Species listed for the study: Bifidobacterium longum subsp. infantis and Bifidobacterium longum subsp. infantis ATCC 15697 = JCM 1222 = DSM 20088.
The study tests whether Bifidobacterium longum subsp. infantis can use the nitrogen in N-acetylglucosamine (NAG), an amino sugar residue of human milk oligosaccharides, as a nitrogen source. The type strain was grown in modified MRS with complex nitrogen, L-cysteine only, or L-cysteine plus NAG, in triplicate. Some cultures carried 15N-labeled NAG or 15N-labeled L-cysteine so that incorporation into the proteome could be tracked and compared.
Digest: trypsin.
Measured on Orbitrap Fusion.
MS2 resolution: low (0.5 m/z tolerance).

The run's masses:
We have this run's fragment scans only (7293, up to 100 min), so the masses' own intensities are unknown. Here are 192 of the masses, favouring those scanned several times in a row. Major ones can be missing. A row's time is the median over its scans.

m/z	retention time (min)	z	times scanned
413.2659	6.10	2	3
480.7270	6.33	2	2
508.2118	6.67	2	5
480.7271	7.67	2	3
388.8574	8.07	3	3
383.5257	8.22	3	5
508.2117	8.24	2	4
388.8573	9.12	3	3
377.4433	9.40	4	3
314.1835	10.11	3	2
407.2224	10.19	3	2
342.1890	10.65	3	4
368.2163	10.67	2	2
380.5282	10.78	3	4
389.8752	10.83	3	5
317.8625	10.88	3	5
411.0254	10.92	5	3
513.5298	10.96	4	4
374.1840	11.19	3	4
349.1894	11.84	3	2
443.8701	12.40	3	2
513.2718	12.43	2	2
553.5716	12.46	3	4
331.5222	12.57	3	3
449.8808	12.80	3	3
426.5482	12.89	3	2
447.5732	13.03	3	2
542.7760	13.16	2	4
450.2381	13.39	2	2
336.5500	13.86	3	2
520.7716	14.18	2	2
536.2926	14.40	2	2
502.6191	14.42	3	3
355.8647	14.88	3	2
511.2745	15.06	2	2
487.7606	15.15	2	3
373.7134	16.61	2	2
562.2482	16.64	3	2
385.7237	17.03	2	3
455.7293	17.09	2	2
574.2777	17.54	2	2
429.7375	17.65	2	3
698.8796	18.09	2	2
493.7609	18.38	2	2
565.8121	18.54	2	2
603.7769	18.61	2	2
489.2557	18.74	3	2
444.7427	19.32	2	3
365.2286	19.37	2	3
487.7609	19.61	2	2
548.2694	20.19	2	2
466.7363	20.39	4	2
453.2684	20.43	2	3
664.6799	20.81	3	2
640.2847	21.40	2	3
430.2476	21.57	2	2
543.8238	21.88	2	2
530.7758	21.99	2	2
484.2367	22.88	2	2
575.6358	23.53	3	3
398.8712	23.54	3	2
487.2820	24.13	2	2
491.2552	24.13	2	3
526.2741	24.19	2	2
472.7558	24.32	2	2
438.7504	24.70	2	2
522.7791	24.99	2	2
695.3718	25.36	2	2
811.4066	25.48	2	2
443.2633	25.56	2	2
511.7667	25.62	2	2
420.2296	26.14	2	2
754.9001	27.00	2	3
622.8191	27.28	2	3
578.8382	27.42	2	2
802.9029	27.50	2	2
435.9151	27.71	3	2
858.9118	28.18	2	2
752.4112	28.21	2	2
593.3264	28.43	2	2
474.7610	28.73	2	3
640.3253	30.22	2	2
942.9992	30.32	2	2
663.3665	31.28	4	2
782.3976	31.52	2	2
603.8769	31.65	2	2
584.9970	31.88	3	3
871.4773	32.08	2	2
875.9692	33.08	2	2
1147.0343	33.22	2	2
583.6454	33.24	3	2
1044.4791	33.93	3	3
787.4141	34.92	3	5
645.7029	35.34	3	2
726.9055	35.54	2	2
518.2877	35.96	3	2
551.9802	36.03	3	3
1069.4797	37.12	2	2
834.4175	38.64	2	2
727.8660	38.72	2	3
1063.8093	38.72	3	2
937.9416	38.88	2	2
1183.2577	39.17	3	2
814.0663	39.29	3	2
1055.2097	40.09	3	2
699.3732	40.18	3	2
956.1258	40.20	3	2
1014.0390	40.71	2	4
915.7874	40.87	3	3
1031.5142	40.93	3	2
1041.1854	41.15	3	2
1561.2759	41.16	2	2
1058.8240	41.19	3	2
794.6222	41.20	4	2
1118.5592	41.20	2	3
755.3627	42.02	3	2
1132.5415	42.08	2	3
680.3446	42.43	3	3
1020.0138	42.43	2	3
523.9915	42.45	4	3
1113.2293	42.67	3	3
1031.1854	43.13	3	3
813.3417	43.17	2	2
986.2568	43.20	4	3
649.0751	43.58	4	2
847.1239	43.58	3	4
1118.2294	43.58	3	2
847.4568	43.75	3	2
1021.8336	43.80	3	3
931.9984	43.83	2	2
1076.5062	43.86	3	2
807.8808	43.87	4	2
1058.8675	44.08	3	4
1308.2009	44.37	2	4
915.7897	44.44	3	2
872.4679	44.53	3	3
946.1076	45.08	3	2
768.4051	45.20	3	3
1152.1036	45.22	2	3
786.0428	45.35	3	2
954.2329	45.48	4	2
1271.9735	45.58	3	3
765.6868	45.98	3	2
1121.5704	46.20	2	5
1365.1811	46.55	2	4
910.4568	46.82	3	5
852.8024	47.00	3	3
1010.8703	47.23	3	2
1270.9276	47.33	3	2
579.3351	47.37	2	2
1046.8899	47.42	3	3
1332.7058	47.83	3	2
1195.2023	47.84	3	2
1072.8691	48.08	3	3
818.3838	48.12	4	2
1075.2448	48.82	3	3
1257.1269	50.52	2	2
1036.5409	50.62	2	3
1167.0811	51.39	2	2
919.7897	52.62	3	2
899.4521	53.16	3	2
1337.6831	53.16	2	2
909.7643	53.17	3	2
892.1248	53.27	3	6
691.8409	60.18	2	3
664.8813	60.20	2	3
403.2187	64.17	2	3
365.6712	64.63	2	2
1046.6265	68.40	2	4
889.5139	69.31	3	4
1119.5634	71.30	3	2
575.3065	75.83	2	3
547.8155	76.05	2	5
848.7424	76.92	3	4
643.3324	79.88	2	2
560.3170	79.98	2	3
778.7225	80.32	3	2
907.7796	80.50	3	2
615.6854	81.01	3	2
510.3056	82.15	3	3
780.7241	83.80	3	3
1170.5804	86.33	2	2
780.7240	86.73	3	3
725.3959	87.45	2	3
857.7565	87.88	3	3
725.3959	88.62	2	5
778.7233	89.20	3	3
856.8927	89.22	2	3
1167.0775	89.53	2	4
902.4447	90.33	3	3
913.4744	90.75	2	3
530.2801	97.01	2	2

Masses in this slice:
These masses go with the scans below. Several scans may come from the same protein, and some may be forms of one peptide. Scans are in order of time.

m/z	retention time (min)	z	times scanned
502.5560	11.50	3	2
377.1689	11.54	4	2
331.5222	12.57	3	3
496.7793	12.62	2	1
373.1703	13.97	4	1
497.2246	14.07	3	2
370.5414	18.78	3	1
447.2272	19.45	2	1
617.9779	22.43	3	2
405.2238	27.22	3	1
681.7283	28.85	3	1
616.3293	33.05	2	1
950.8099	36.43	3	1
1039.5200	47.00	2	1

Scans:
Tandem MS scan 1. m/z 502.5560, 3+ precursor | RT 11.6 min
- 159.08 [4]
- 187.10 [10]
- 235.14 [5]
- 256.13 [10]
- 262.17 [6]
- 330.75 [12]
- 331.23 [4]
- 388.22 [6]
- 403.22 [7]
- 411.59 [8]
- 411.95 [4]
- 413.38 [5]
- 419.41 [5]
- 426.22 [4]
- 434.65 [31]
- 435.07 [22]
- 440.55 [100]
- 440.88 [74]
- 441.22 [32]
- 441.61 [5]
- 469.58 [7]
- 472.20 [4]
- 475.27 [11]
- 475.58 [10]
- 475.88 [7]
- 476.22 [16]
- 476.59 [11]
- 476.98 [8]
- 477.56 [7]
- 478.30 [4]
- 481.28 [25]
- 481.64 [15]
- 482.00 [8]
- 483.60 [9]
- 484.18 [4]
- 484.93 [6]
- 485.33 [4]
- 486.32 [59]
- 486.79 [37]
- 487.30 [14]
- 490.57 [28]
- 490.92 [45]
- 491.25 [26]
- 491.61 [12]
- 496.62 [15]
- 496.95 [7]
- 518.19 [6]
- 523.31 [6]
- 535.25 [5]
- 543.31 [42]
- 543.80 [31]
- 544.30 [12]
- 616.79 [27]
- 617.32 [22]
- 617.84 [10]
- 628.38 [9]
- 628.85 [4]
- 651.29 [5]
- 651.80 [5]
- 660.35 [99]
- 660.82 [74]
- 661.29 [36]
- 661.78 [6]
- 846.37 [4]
Assigned peaks: {"440.55": "y12+++", "660.35": "y6", "486.32": "y9++", "543.31": "y10++", "616.79": "y11++", "496.62": "parent-H2O+++", "330.75": "y6++", "187.10": "b2", "256.13": "b3-H2O", "411.59": "y11+++", "403.22": "b4-H2O", "523.31": "y5", "262.17": "y5++", "388.22": "y7++", "518.19": "b5-NH3", "535.25": "b5", "426.22": "y4", "846.37": "b8", "159.08": "a2"}
Sequence: GESM[+15.9949]NPVDHPHGGR - very high, 99%
Source protein: Large ribosomal subunit protein uL2 (rplB, B7GND7)

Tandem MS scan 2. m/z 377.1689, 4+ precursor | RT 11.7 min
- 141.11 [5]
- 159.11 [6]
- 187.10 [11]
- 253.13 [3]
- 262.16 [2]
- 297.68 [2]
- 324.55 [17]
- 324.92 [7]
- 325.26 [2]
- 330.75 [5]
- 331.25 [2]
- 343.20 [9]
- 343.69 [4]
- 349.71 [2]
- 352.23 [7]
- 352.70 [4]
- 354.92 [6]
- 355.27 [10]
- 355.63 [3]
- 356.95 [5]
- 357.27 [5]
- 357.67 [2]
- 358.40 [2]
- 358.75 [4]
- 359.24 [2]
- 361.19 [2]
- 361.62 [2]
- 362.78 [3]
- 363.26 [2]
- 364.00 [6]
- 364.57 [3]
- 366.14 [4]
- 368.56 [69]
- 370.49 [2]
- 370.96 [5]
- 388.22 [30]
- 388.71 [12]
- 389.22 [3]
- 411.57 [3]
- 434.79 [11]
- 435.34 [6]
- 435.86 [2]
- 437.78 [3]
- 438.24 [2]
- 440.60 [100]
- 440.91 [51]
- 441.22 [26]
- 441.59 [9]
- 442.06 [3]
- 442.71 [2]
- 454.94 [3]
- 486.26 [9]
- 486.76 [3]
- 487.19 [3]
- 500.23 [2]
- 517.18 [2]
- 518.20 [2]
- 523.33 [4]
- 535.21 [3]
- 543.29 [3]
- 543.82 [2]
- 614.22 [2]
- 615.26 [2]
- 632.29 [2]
The same neutral mass as scan 1, in a different charge state and at about the same time. The peaks in common include scan 1's b2, b5, y5, y7++, y9++ and y12+++.
Assigned peaks: {"440.60": "y12+++", "388.22": "y7++", "324.55": "y9+++", "187.10": "b2", "486.26": "y9++", "159.11": "a2", "523.33": "y5", "535.21": "b5"}
Sequence: GESM[+15.9949]NPVDHPHGGR - very high, 99%
Source protein: Large ribosomal subunit protein uL2 (rplB, B7GND7)

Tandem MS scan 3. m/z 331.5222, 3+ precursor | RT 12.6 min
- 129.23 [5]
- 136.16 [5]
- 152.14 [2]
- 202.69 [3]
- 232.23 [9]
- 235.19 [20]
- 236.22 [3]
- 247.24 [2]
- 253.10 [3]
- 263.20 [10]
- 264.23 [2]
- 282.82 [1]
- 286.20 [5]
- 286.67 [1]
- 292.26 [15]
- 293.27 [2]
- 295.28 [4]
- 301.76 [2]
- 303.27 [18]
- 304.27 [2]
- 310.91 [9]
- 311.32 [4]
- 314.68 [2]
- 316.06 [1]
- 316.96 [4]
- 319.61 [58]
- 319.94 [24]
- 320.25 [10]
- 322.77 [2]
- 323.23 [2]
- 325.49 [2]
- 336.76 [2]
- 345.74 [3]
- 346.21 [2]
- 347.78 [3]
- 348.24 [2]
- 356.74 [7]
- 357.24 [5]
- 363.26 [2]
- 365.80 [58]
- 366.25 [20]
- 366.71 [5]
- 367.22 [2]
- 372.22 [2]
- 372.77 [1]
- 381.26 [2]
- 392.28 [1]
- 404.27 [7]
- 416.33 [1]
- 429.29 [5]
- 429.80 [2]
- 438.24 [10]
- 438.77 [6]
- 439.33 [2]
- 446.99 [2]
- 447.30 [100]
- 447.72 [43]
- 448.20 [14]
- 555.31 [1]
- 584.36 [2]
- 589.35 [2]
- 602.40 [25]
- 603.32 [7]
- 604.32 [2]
Assigned peaks: {"447.30": "y8++", "365.80": "y7++", "602.40": "y6", "235.19": "a2", "303.27": "y3", "263.20": "b2", "232.23": "y2", "404.27": "y4", "603.32": "y6 isotope", "136.16": "Y immonium", "295.28": "b5++", "345.74": "b6++", "202.69": "y4++", "301.76": "y6++"}
Sequence: VYKPTTAGR - very high, 99%
Source protein: Large ribosomal subunit protein uL2 (rplB, B7GND7)

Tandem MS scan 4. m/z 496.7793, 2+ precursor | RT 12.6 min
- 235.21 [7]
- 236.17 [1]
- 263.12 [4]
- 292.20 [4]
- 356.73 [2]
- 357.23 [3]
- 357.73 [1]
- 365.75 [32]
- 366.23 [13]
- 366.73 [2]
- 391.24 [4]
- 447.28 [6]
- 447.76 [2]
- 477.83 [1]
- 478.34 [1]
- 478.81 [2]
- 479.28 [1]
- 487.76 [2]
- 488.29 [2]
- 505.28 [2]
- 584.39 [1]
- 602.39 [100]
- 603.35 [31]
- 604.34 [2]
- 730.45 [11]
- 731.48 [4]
Same neutral mass as scan 3, in a different charge state and at about the same time. Shared peaks include scan 3's b2, y6, y7++ and y8++.
Assigned peaks: {"602.39": "y6", "365.75": "y7++", "603.35": "y6 isotope", "730.45": "y7", "235.21": "a2", "447.28": "y8++", "731.48": "y7 isotope", "263.12": "b2", "391.24": "b3", "487.76": "parent-H2O++"}
Sequence: VYKPTTAGR - very high, 99%
Source protein: Large ribosomal subunit protein uL2 (rplB, B7GND7)

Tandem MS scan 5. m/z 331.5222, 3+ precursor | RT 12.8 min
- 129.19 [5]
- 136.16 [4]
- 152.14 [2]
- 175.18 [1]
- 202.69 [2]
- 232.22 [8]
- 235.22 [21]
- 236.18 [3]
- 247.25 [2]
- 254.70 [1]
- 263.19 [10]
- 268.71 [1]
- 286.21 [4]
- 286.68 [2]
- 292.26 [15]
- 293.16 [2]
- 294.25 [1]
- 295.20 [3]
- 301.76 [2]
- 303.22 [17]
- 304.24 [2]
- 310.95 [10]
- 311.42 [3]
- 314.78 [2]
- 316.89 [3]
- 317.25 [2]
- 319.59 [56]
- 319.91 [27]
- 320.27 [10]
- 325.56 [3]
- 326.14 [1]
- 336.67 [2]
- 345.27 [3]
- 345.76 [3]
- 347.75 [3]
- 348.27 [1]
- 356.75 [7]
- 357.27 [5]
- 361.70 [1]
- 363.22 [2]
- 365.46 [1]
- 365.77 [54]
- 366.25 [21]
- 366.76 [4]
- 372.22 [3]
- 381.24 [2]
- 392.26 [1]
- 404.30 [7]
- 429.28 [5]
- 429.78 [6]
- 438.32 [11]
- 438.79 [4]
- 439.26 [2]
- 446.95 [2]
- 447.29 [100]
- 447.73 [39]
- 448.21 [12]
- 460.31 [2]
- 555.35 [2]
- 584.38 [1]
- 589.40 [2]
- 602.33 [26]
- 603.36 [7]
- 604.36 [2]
Same precursor as scan 3 and at about the same time. Shared peaks include scan 3's y2, y3, y4, y4++, y6, y6++, y7++ and y8++.
Assigned peaks: {"447.29": "y8++", "365.77": "y7++", "602.33": "y6", "235.22": "a2", "303.22": "y3", "438.32": "y8-H2O++", "263.19": "b2", "232.22": "y2", "603.36": "y6 isotope", "404.30": "y4", "136.16": "Y immonium", "345.76": "b6++", "295.20": "b5++", "589.40": "b5", "301.76": "y6++", "202.69": "y4++"}
Sequence: VYKPTTAGR - very high, 99%
Source protein: Large ribosomal subunit protein uL2 (rplB, B7GND7)

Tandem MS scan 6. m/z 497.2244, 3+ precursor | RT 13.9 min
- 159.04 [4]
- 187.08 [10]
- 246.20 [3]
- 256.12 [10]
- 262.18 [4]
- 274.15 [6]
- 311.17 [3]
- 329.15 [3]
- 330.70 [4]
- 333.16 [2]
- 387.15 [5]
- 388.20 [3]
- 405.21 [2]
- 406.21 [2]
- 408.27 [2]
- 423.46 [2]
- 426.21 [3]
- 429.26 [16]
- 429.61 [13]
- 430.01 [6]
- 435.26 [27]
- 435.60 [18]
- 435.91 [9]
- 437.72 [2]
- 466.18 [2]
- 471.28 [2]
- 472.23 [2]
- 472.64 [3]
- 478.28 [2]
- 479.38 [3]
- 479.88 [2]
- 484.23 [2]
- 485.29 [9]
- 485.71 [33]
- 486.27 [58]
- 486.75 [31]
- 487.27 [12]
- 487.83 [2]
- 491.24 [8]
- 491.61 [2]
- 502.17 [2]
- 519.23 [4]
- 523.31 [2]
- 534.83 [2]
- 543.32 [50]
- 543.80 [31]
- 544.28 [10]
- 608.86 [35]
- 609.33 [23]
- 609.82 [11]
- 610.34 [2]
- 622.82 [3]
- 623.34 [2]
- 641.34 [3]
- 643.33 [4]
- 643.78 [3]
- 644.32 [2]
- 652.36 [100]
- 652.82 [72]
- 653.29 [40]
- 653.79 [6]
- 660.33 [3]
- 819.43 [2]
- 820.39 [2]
Relative to scan 1, the neutral mass is about 15.99 Da lighter. Shared peaks include that scan's b2, y4, y5, y6, y9++ and y10++. Shifted by that mass, divided by the ion's charge: that scan's b5 to 519.23, y11++ to 608.86, y12+++ to 435.26.
Assigned peaks: {"652.36": "y12++", "486.27": "y9++", "543.32": "y10++", "608.86": "y11++", "435.26": "y12+++", "187.08": "b2", "256.12": "b3-H2O", "274.15": "b3", "387.15": "b4-H2O", "159.04": "a2", "519.23": "b5", "660.33": "y6", "246.20": "a3", "426.21": "y4", "502.17": "b5-NH3", "484.23": "b9++", "523.31": "y5", "405.21": "b4"}
Sequence: GESMNPVDHPHGGR - very high, 99%
Source protein: Large ribosomal subunit protein uL2 (rplB, B7GND7)

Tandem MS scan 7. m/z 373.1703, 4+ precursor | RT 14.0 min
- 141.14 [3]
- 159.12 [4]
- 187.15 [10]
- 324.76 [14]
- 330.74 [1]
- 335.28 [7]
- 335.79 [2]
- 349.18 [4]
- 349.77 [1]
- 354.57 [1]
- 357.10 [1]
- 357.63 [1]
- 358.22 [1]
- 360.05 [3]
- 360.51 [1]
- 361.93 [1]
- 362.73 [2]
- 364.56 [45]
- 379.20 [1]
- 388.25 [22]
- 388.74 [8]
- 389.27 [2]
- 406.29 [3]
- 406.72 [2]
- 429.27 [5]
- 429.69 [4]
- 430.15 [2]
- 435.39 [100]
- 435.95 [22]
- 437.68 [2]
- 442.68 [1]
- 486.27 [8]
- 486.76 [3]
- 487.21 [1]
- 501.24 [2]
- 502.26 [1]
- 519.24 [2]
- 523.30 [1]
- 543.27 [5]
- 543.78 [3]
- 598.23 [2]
Same neutral mass as scan 6, in a different charge state and at about the same time. Shared peaks include that scan's b2, y9++, y10++ and y12+++.
Assigned peaks: {"435.39": "y12+++", "388.25": "y7++", "324.76": "y9+++", "187.15": "b2", "486.27": "y9++", "543.27": "y10++", "159.12": "a2", "349.18": "b7-H2O++", "598.23": "b6-H2O"}
Sequence: GESMNPVDHPHGGR - very high, 99%
Source protein: Large ribosomal subunit protein uL2 (rplB, B7GND7)

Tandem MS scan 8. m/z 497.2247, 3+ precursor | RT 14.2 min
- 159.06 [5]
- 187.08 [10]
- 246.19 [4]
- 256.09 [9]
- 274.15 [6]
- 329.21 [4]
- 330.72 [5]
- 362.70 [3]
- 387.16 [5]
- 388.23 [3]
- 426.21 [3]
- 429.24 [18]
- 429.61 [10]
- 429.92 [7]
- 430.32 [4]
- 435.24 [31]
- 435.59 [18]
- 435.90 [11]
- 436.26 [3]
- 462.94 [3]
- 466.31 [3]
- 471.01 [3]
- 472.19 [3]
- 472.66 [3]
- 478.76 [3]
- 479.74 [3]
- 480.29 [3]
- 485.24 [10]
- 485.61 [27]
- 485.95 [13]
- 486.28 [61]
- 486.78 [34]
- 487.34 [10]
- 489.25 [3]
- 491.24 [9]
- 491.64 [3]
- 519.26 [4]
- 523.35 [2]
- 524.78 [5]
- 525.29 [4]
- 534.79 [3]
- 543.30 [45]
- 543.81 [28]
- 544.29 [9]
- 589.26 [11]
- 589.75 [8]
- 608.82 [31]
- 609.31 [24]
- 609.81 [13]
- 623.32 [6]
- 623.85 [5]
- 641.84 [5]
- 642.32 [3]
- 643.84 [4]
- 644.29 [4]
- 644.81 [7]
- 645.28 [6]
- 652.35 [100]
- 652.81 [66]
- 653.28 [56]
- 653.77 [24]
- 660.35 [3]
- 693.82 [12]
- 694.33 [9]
The same neutral mass as scan 7, in a different charge state and at about the same time. Shared peaks include that scan's b2, y9++, y10++ and y12+++.
Assigned peaks: {"652.35": "y12++", "486.28": "y9++", "543.30": "y10++", "435.24": "y12+++", "608.82": "y11++", "187.08": "b2", "256.09": "b3-H2O", "274.15": "b3", "159.06": "a2", "387.16": "b4-H2O", "246.19": "a3", "519.26": "b5", "660.35": "y6", "426.21": "y4", "523.35": "y5"}
Sequence: GESMNPVDHPHGGR - very high, 99%
Source protein: Large ribosomal subunit protein uL2 (rplB, B7GND7)

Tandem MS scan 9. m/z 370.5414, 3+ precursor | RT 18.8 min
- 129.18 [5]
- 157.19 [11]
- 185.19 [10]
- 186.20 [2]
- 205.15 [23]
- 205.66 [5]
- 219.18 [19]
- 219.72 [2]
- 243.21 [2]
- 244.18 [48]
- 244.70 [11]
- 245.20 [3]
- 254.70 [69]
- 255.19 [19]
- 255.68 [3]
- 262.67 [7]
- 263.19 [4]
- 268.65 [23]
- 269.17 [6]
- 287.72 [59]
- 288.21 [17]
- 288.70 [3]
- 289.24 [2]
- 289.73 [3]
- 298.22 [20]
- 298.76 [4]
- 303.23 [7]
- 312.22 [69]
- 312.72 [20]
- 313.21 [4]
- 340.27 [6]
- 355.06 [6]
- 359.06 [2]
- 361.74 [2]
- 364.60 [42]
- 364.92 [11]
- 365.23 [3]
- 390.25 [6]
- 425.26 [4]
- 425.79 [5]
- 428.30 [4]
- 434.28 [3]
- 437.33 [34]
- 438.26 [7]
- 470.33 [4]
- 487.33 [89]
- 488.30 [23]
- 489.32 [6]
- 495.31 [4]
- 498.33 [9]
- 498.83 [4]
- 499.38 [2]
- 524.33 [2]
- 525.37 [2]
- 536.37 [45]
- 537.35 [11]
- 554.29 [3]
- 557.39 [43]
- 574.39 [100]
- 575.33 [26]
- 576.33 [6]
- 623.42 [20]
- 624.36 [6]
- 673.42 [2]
Assigned peaks: {"574.39": "y5", "487.33": "y4", "312.22": "b7++", "287.72": "y5++", "244.18": "y4++", "536.37": "b6", "364.60": "parent-H2O+++", "437.33": "b5", "575.33": "y5 isotope", "488.30": "y4 isotope", "268.65": "b6++", "623.42": "b7", "219.18": "b5++", "537.35": "b6 isotope", "498.33": "y9++", "438.26": "b5 isotope", "624.36": "b7 isotope", "390.25": "y3", "340.27": "b4", "129.18": "y1-H2O", "470.33": "y4-NH3", "434.28": "y8++", "243.21": "b3", "673.42": "y6"}
Sequence: GGKPPVSPWGK - very high, 99%
Source protein: Large ribosomal subunit protein uL2 (rplB, B7GND7)

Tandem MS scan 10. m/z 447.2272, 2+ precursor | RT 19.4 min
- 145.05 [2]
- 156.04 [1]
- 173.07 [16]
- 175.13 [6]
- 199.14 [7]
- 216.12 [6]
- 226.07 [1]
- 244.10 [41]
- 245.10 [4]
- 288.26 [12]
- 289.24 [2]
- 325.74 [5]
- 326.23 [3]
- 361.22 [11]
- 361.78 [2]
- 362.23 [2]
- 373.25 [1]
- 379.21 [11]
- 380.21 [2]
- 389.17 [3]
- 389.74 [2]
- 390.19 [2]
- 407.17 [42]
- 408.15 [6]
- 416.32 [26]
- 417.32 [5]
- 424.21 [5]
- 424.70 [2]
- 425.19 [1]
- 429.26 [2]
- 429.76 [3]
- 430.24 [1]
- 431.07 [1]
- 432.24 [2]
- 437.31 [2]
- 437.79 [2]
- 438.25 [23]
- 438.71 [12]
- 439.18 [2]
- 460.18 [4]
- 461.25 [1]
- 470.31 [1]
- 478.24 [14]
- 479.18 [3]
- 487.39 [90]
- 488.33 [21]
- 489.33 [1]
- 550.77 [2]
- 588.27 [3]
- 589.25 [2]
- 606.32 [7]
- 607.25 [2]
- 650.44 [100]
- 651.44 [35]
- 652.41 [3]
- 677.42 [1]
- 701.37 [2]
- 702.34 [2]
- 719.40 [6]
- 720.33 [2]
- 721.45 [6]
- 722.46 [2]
Assigned peaks: {"650.44": "y5", "487.39": "y4", "407.17": "b4", "244.10": "b3", "651.44": "y5 isotope", "416.32": "y3", "438.25": "parent-H2O++", "488.33": "y4 isotope", "173.07": "b2", "478.24": "b5", "288.26": "y2", "379.21": "a4", "361.22": "y6++", "606.32": "b6", "719.40": "b7", "408.15": "b4 isotope", "721.45": "y6", "216.12": "a3", "175.13": "y1", "417.32": "y3 isotope", "325.74": "y5++", "460.18": "b5-H2O", "389.17": "b4-H2O", "479.18": "b5 isotope", "588.27": "b6-H2O", "701.37": "b7-H2O", "720.33": "b7 isotope", "389.74": "y7++", "145.05": "a2", "722.46": "y6 isotope", "607.25": "b6 isotope", "461.25": "b5-H2O isotope"}
Sequence: DGAYAQLR - very high, 99%
Source protein: Large ribosomal subunit protein uL2 (rplB, B7GND7)

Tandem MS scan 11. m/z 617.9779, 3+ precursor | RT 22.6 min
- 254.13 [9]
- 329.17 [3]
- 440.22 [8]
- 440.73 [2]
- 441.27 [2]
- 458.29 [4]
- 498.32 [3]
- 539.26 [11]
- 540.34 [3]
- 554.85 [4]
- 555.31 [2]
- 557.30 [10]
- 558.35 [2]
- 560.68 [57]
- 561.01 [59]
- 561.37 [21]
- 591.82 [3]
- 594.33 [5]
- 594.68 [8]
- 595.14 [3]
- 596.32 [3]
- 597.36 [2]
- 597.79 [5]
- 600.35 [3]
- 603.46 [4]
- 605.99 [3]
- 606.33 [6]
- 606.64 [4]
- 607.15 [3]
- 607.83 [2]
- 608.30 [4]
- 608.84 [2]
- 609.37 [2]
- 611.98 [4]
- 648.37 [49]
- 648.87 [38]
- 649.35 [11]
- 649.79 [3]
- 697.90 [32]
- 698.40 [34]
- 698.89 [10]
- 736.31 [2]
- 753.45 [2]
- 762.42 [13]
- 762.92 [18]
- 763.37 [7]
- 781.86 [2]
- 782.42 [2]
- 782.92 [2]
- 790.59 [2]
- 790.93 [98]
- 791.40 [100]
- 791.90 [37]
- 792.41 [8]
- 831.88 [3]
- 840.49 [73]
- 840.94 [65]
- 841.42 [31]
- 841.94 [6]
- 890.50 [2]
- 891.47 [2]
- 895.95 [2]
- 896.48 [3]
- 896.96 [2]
Assigned peaks: {"790.93": "y15++", "840.49": "y16++", "561.01": "y16+++", "697.90": "y13++", "762.42": "y14++", "539.26": "b6-H2O", "557.30": "b6", "254.13": "b3-H2O", "440.22": "b5-H2O", "458.29": "b5", "498.32": "y9++", "596.32": "b7-H2O", "329.17": "b4"}
Sequence: ATVGEVGNEDHANIQLGK - very high, 99%
Source protein: Large ribosomal subunit protein uL2 (rplB, B7GND7)

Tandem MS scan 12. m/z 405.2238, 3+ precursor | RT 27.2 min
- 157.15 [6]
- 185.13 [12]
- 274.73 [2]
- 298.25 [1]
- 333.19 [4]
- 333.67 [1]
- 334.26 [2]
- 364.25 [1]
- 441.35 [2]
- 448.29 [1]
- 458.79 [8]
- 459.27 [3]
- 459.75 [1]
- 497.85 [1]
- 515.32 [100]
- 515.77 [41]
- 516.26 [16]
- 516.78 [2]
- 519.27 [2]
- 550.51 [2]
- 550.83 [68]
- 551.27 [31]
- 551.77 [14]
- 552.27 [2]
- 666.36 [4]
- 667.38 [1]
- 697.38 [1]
Assigned peaks: {"515.32": "y9++", "550.83": "y10++", "185.13": "b2", "458.79": "y8++", "157.15": "a2", "333.19": "y3", "666.36": "y6", "519.27": "y5", "667.38": "y6 isotope"}
Sequence: IALLHFADGEK - very high, 99%
Source protein: Large ribosomal subunit protein uL2 (rplB, B7GND7)

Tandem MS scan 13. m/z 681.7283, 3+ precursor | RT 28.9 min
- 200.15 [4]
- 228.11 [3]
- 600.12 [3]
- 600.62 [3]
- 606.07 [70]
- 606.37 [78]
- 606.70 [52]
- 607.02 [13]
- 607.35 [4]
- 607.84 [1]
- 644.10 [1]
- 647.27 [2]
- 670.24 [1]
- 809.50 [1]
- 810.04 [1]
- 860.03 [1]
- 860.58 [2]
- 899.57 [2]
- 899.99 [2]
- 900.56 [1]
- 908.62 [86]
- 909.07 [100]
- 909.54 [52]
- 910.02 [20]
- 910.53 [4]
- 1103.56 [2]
Assigned peaks: {"908.62": "y18++", "606.37": "y18+++", "228.11": "b2", "600.12": "y18-H2O+++", "1103.56": "b11"}
Sequence: NIPTGTVVHAIELRPLGGAK - low, 60%
Source protein: Large ribosomal subunit protein uL2 (rplB, B7GND7), if the peptide is right

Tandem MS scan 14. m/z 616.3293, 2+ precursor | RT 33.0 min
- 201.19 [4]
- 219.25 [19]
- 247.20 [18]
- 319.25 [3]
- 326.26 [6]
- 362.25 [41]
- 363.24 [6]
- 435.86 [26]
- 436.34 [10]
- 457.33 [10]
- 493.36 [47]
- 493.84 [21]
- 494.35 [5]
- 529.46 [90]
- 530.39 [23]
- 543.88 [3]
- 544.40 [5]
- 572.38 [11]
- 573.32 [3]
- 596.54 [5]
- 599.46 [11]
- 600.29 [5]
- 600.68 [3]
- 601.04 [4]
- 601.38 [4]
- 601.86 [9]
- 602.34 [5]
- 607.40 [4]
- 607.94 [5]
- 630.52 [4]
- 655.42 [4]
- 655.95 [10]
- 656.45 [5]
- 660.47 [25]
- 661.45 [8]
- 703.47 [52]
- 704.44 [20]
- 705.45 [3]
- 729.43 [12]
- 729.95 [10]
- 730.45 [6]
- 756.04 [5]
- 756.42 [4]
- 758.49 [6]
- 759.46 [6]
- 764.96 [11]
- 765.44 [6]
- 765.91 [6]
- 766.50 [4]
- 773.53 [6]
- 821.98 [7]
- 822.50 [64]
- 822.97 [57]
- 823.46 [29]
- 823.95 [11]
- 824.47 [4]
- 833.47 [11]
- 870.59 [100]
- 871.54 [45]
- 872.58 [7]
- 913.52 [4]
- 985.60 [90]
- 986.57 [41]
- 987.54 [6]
Assigned peaks: {"870.59": "y8", "529.46": "y5", "985.60": "y9", "703.47": "b6", "493.36": "y9++", "871.54": "y8 isotope", "986.57": "y9 isotope", "362.25": "b3", "435.86": "y8++", "660.47": "y6", "530.39": "y5 isotope", "704.44": "b6 isotope", "219.25": "a2", "247.20": "b2", "572.38": "b5", "661.45": "y6 isotope", "363.24": "b3 isotope", "773.53": "y7", "544.40": "a5", "607.40": "parent-H2O++", "756.42": "y7-NH3", "913.52": "b8", "573.32": "b5 isotope", "319.25": "y3"}
Sequence: FVDPLMPIGSR - very high, 99%
Source protein: Glycosyl transferase, family 8 (Blon_2385, B7GNT4)

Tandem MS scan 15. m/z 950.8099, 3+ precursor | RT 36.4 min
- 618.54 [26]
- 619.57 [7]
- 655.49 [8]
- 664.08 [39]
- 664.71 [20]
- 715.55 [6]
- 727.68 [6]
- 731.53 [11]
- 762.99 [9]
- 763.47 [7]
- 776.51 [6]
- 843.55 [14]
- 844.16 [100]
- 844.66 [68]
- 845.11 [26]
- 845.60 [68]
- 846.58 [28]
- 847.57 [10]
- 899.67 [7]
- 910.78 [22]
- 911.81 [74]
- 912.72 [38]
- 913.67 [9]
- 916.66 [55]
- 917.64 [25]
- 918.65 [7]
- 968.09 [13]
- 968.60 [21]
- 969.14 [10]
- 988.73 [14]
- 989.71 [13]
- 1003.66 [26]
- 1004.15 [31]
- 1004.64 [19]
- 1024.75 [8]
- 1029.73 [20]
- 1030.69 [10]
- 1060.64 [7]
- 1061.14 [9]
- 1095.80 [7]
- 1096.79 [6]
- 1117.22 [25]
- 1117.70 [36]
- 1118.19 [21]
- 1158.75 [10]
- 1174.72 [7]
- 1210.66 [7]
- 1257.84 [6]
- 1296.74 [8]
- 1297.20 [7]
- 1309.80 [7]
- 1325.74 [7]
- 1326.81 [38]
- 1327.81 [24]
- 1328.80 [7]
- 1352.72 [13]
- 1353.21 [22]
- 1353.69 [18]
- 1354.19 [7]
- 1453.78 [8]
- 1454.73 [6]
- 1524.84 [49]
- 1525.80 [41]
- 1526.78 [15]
Assigned peaks: {"911.81": "b16++", "845.60": "y7", "916.66": "y8", "1524.84": "b13", "664.08": "y12++", "1326.81": "y12", "846.58": "y7 isotope", "1003.66": "b18++", "618.54": "y5", "1117.22": "b20++", "917.64": "y8 isotope", "1327.81": "y12 isotope", "1029.73": "y9", "1352.72": "b24++", "968.09": "b17++", "731.53": "y6", "1030.69": "y9 isotope", "1158.75": "y10", "762.99": "b13++", "1453.78": "b12", "619.57": "y5 isotope", "1060.64": "b19++", "1210.66": "b10", "1325.74": "b11", "1309.80": "y12-NH3", "899.67": "y8-NH3", "1454.73": "b12 isotope", "727.68": "b12++"}
Sequence: AVEYYIDDQIDKAPAELANINDELK - very high, 99%
Source protein: Adenylosuccinate lyase (Blon_0681, B7GPQ5)

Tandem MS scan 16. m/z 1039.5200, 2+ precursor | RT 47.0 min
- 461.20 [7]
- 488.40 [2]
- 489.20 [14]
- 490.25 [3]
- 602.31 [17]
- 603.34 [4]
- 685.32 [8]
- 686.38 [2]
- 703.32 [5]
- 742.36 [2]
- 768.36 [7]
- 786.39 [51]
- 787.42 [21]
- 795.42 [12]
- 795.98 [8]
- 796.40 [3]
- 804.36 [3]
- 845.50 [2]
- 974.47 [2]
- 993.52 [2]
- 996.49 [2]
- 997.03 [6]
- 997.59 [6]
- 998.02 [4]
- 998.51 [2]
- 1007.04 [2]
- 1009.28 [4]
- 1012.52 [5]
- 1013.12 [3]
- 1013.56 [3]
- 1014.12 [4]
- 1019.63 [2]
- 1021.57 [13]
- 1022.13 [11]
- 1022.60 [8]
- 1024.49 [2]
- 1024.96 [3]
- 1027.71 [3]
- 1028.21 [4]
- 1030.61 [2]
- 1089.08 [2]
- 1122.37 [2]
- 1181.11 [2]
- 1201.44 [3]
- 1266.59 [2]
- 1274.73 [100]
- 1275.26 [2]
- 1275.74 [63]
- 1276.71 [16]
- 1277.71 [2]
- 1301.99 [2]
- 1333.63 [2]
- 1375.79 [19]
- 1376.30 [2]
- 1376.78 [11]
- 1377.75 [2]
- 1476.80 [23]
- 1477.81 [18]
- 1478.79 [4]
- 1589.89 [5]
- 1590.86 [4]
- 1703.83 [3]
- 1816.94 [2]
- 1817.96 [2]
Assigned peaks: {"1274.73": "y11", "786.39": "b7-H2O", "1476.80": "y13", "1375.79": "y12", "1477.81": "y13 isotope", "602.31": "b5", "489.20": "b4", "795.42": "y14++", "685.32": "b6-H2O", "461.20": "a4", "703.32": "b6", "1012.52": "y9-H2O", "1589.89": "y14", "603.34": "b5 isotope", "804.36": "b7", "490.25": "b4 isotope", "1703.83": "b15", "1816.94": "b16", "1817.96": "b16 isotope", "488.40": "y4"}
Sequence: [-17.0265]-QYDVITTPFGNLEEIIDK - high, 90%
Source protein: Glycosyl transferase, family 8 (Blon_2385, B7GNT4)

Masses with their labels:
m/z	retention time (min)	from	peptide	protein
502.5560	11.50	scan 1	GESM[+15.9949]NPVDHPHGGR	rplB
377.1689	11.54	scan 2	GESM[+15.9949]NPVDHPHGGR	rplB
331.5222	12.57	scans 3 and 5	VYKPTTAGR	rplB
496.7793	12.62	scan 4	VYKPTTAGR	rplB
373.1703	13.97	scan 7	GESMNPVDHPHGGR	rplB
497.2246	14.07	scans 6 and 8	GESMNPVDHPHGGR	rplB
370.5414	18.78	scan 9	GGKPPVSPWGK	rplB
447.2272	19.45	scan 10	DGAYAQLR	rplB
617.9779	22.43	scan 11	ATVGEVGNEDHANIQLGK	rplB
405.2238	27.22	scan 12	IALLHFADGEK	rplB
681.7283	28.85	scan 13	NIPTGTVVHAIELRPLGGAK (uncertain)	rplB, if the peptide is right
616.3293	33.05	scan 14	FVDPLMPIGSR	Glycosyl transferase, family 8 (B7GNT4)
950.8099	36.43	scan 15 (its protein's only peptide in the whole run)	AVEYYIDDQIDKAPAELANINDELK	Adenylosuccinate lyase (B7GPQ5) (rests on one peptide)
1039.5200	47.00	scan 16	[-17.0265]-QYDVITTPFGNLEEIIDK	Glycosyl transferase, family 8 (B7GNT4)

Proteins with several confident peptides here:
- Scans 1, 2, 3, 4, 5, 6, 7, 8, 9, 10, 11 and 12: 6 peptides of Large ribosomal subunit protein uL2 (rplB, B7GND7). These scans cover residues 5-13, 92-102, 169-176, 191-208, 223-236 and 239-249 of its 276 residues. Scan 13 may belong here too.
- Scans 14 and 16: 2 peptides of Glycosyl transferase, family 8 (Blon_2385, B7GNT4). These scans cover residues 510-527 and 987-997 of its 1013 residues.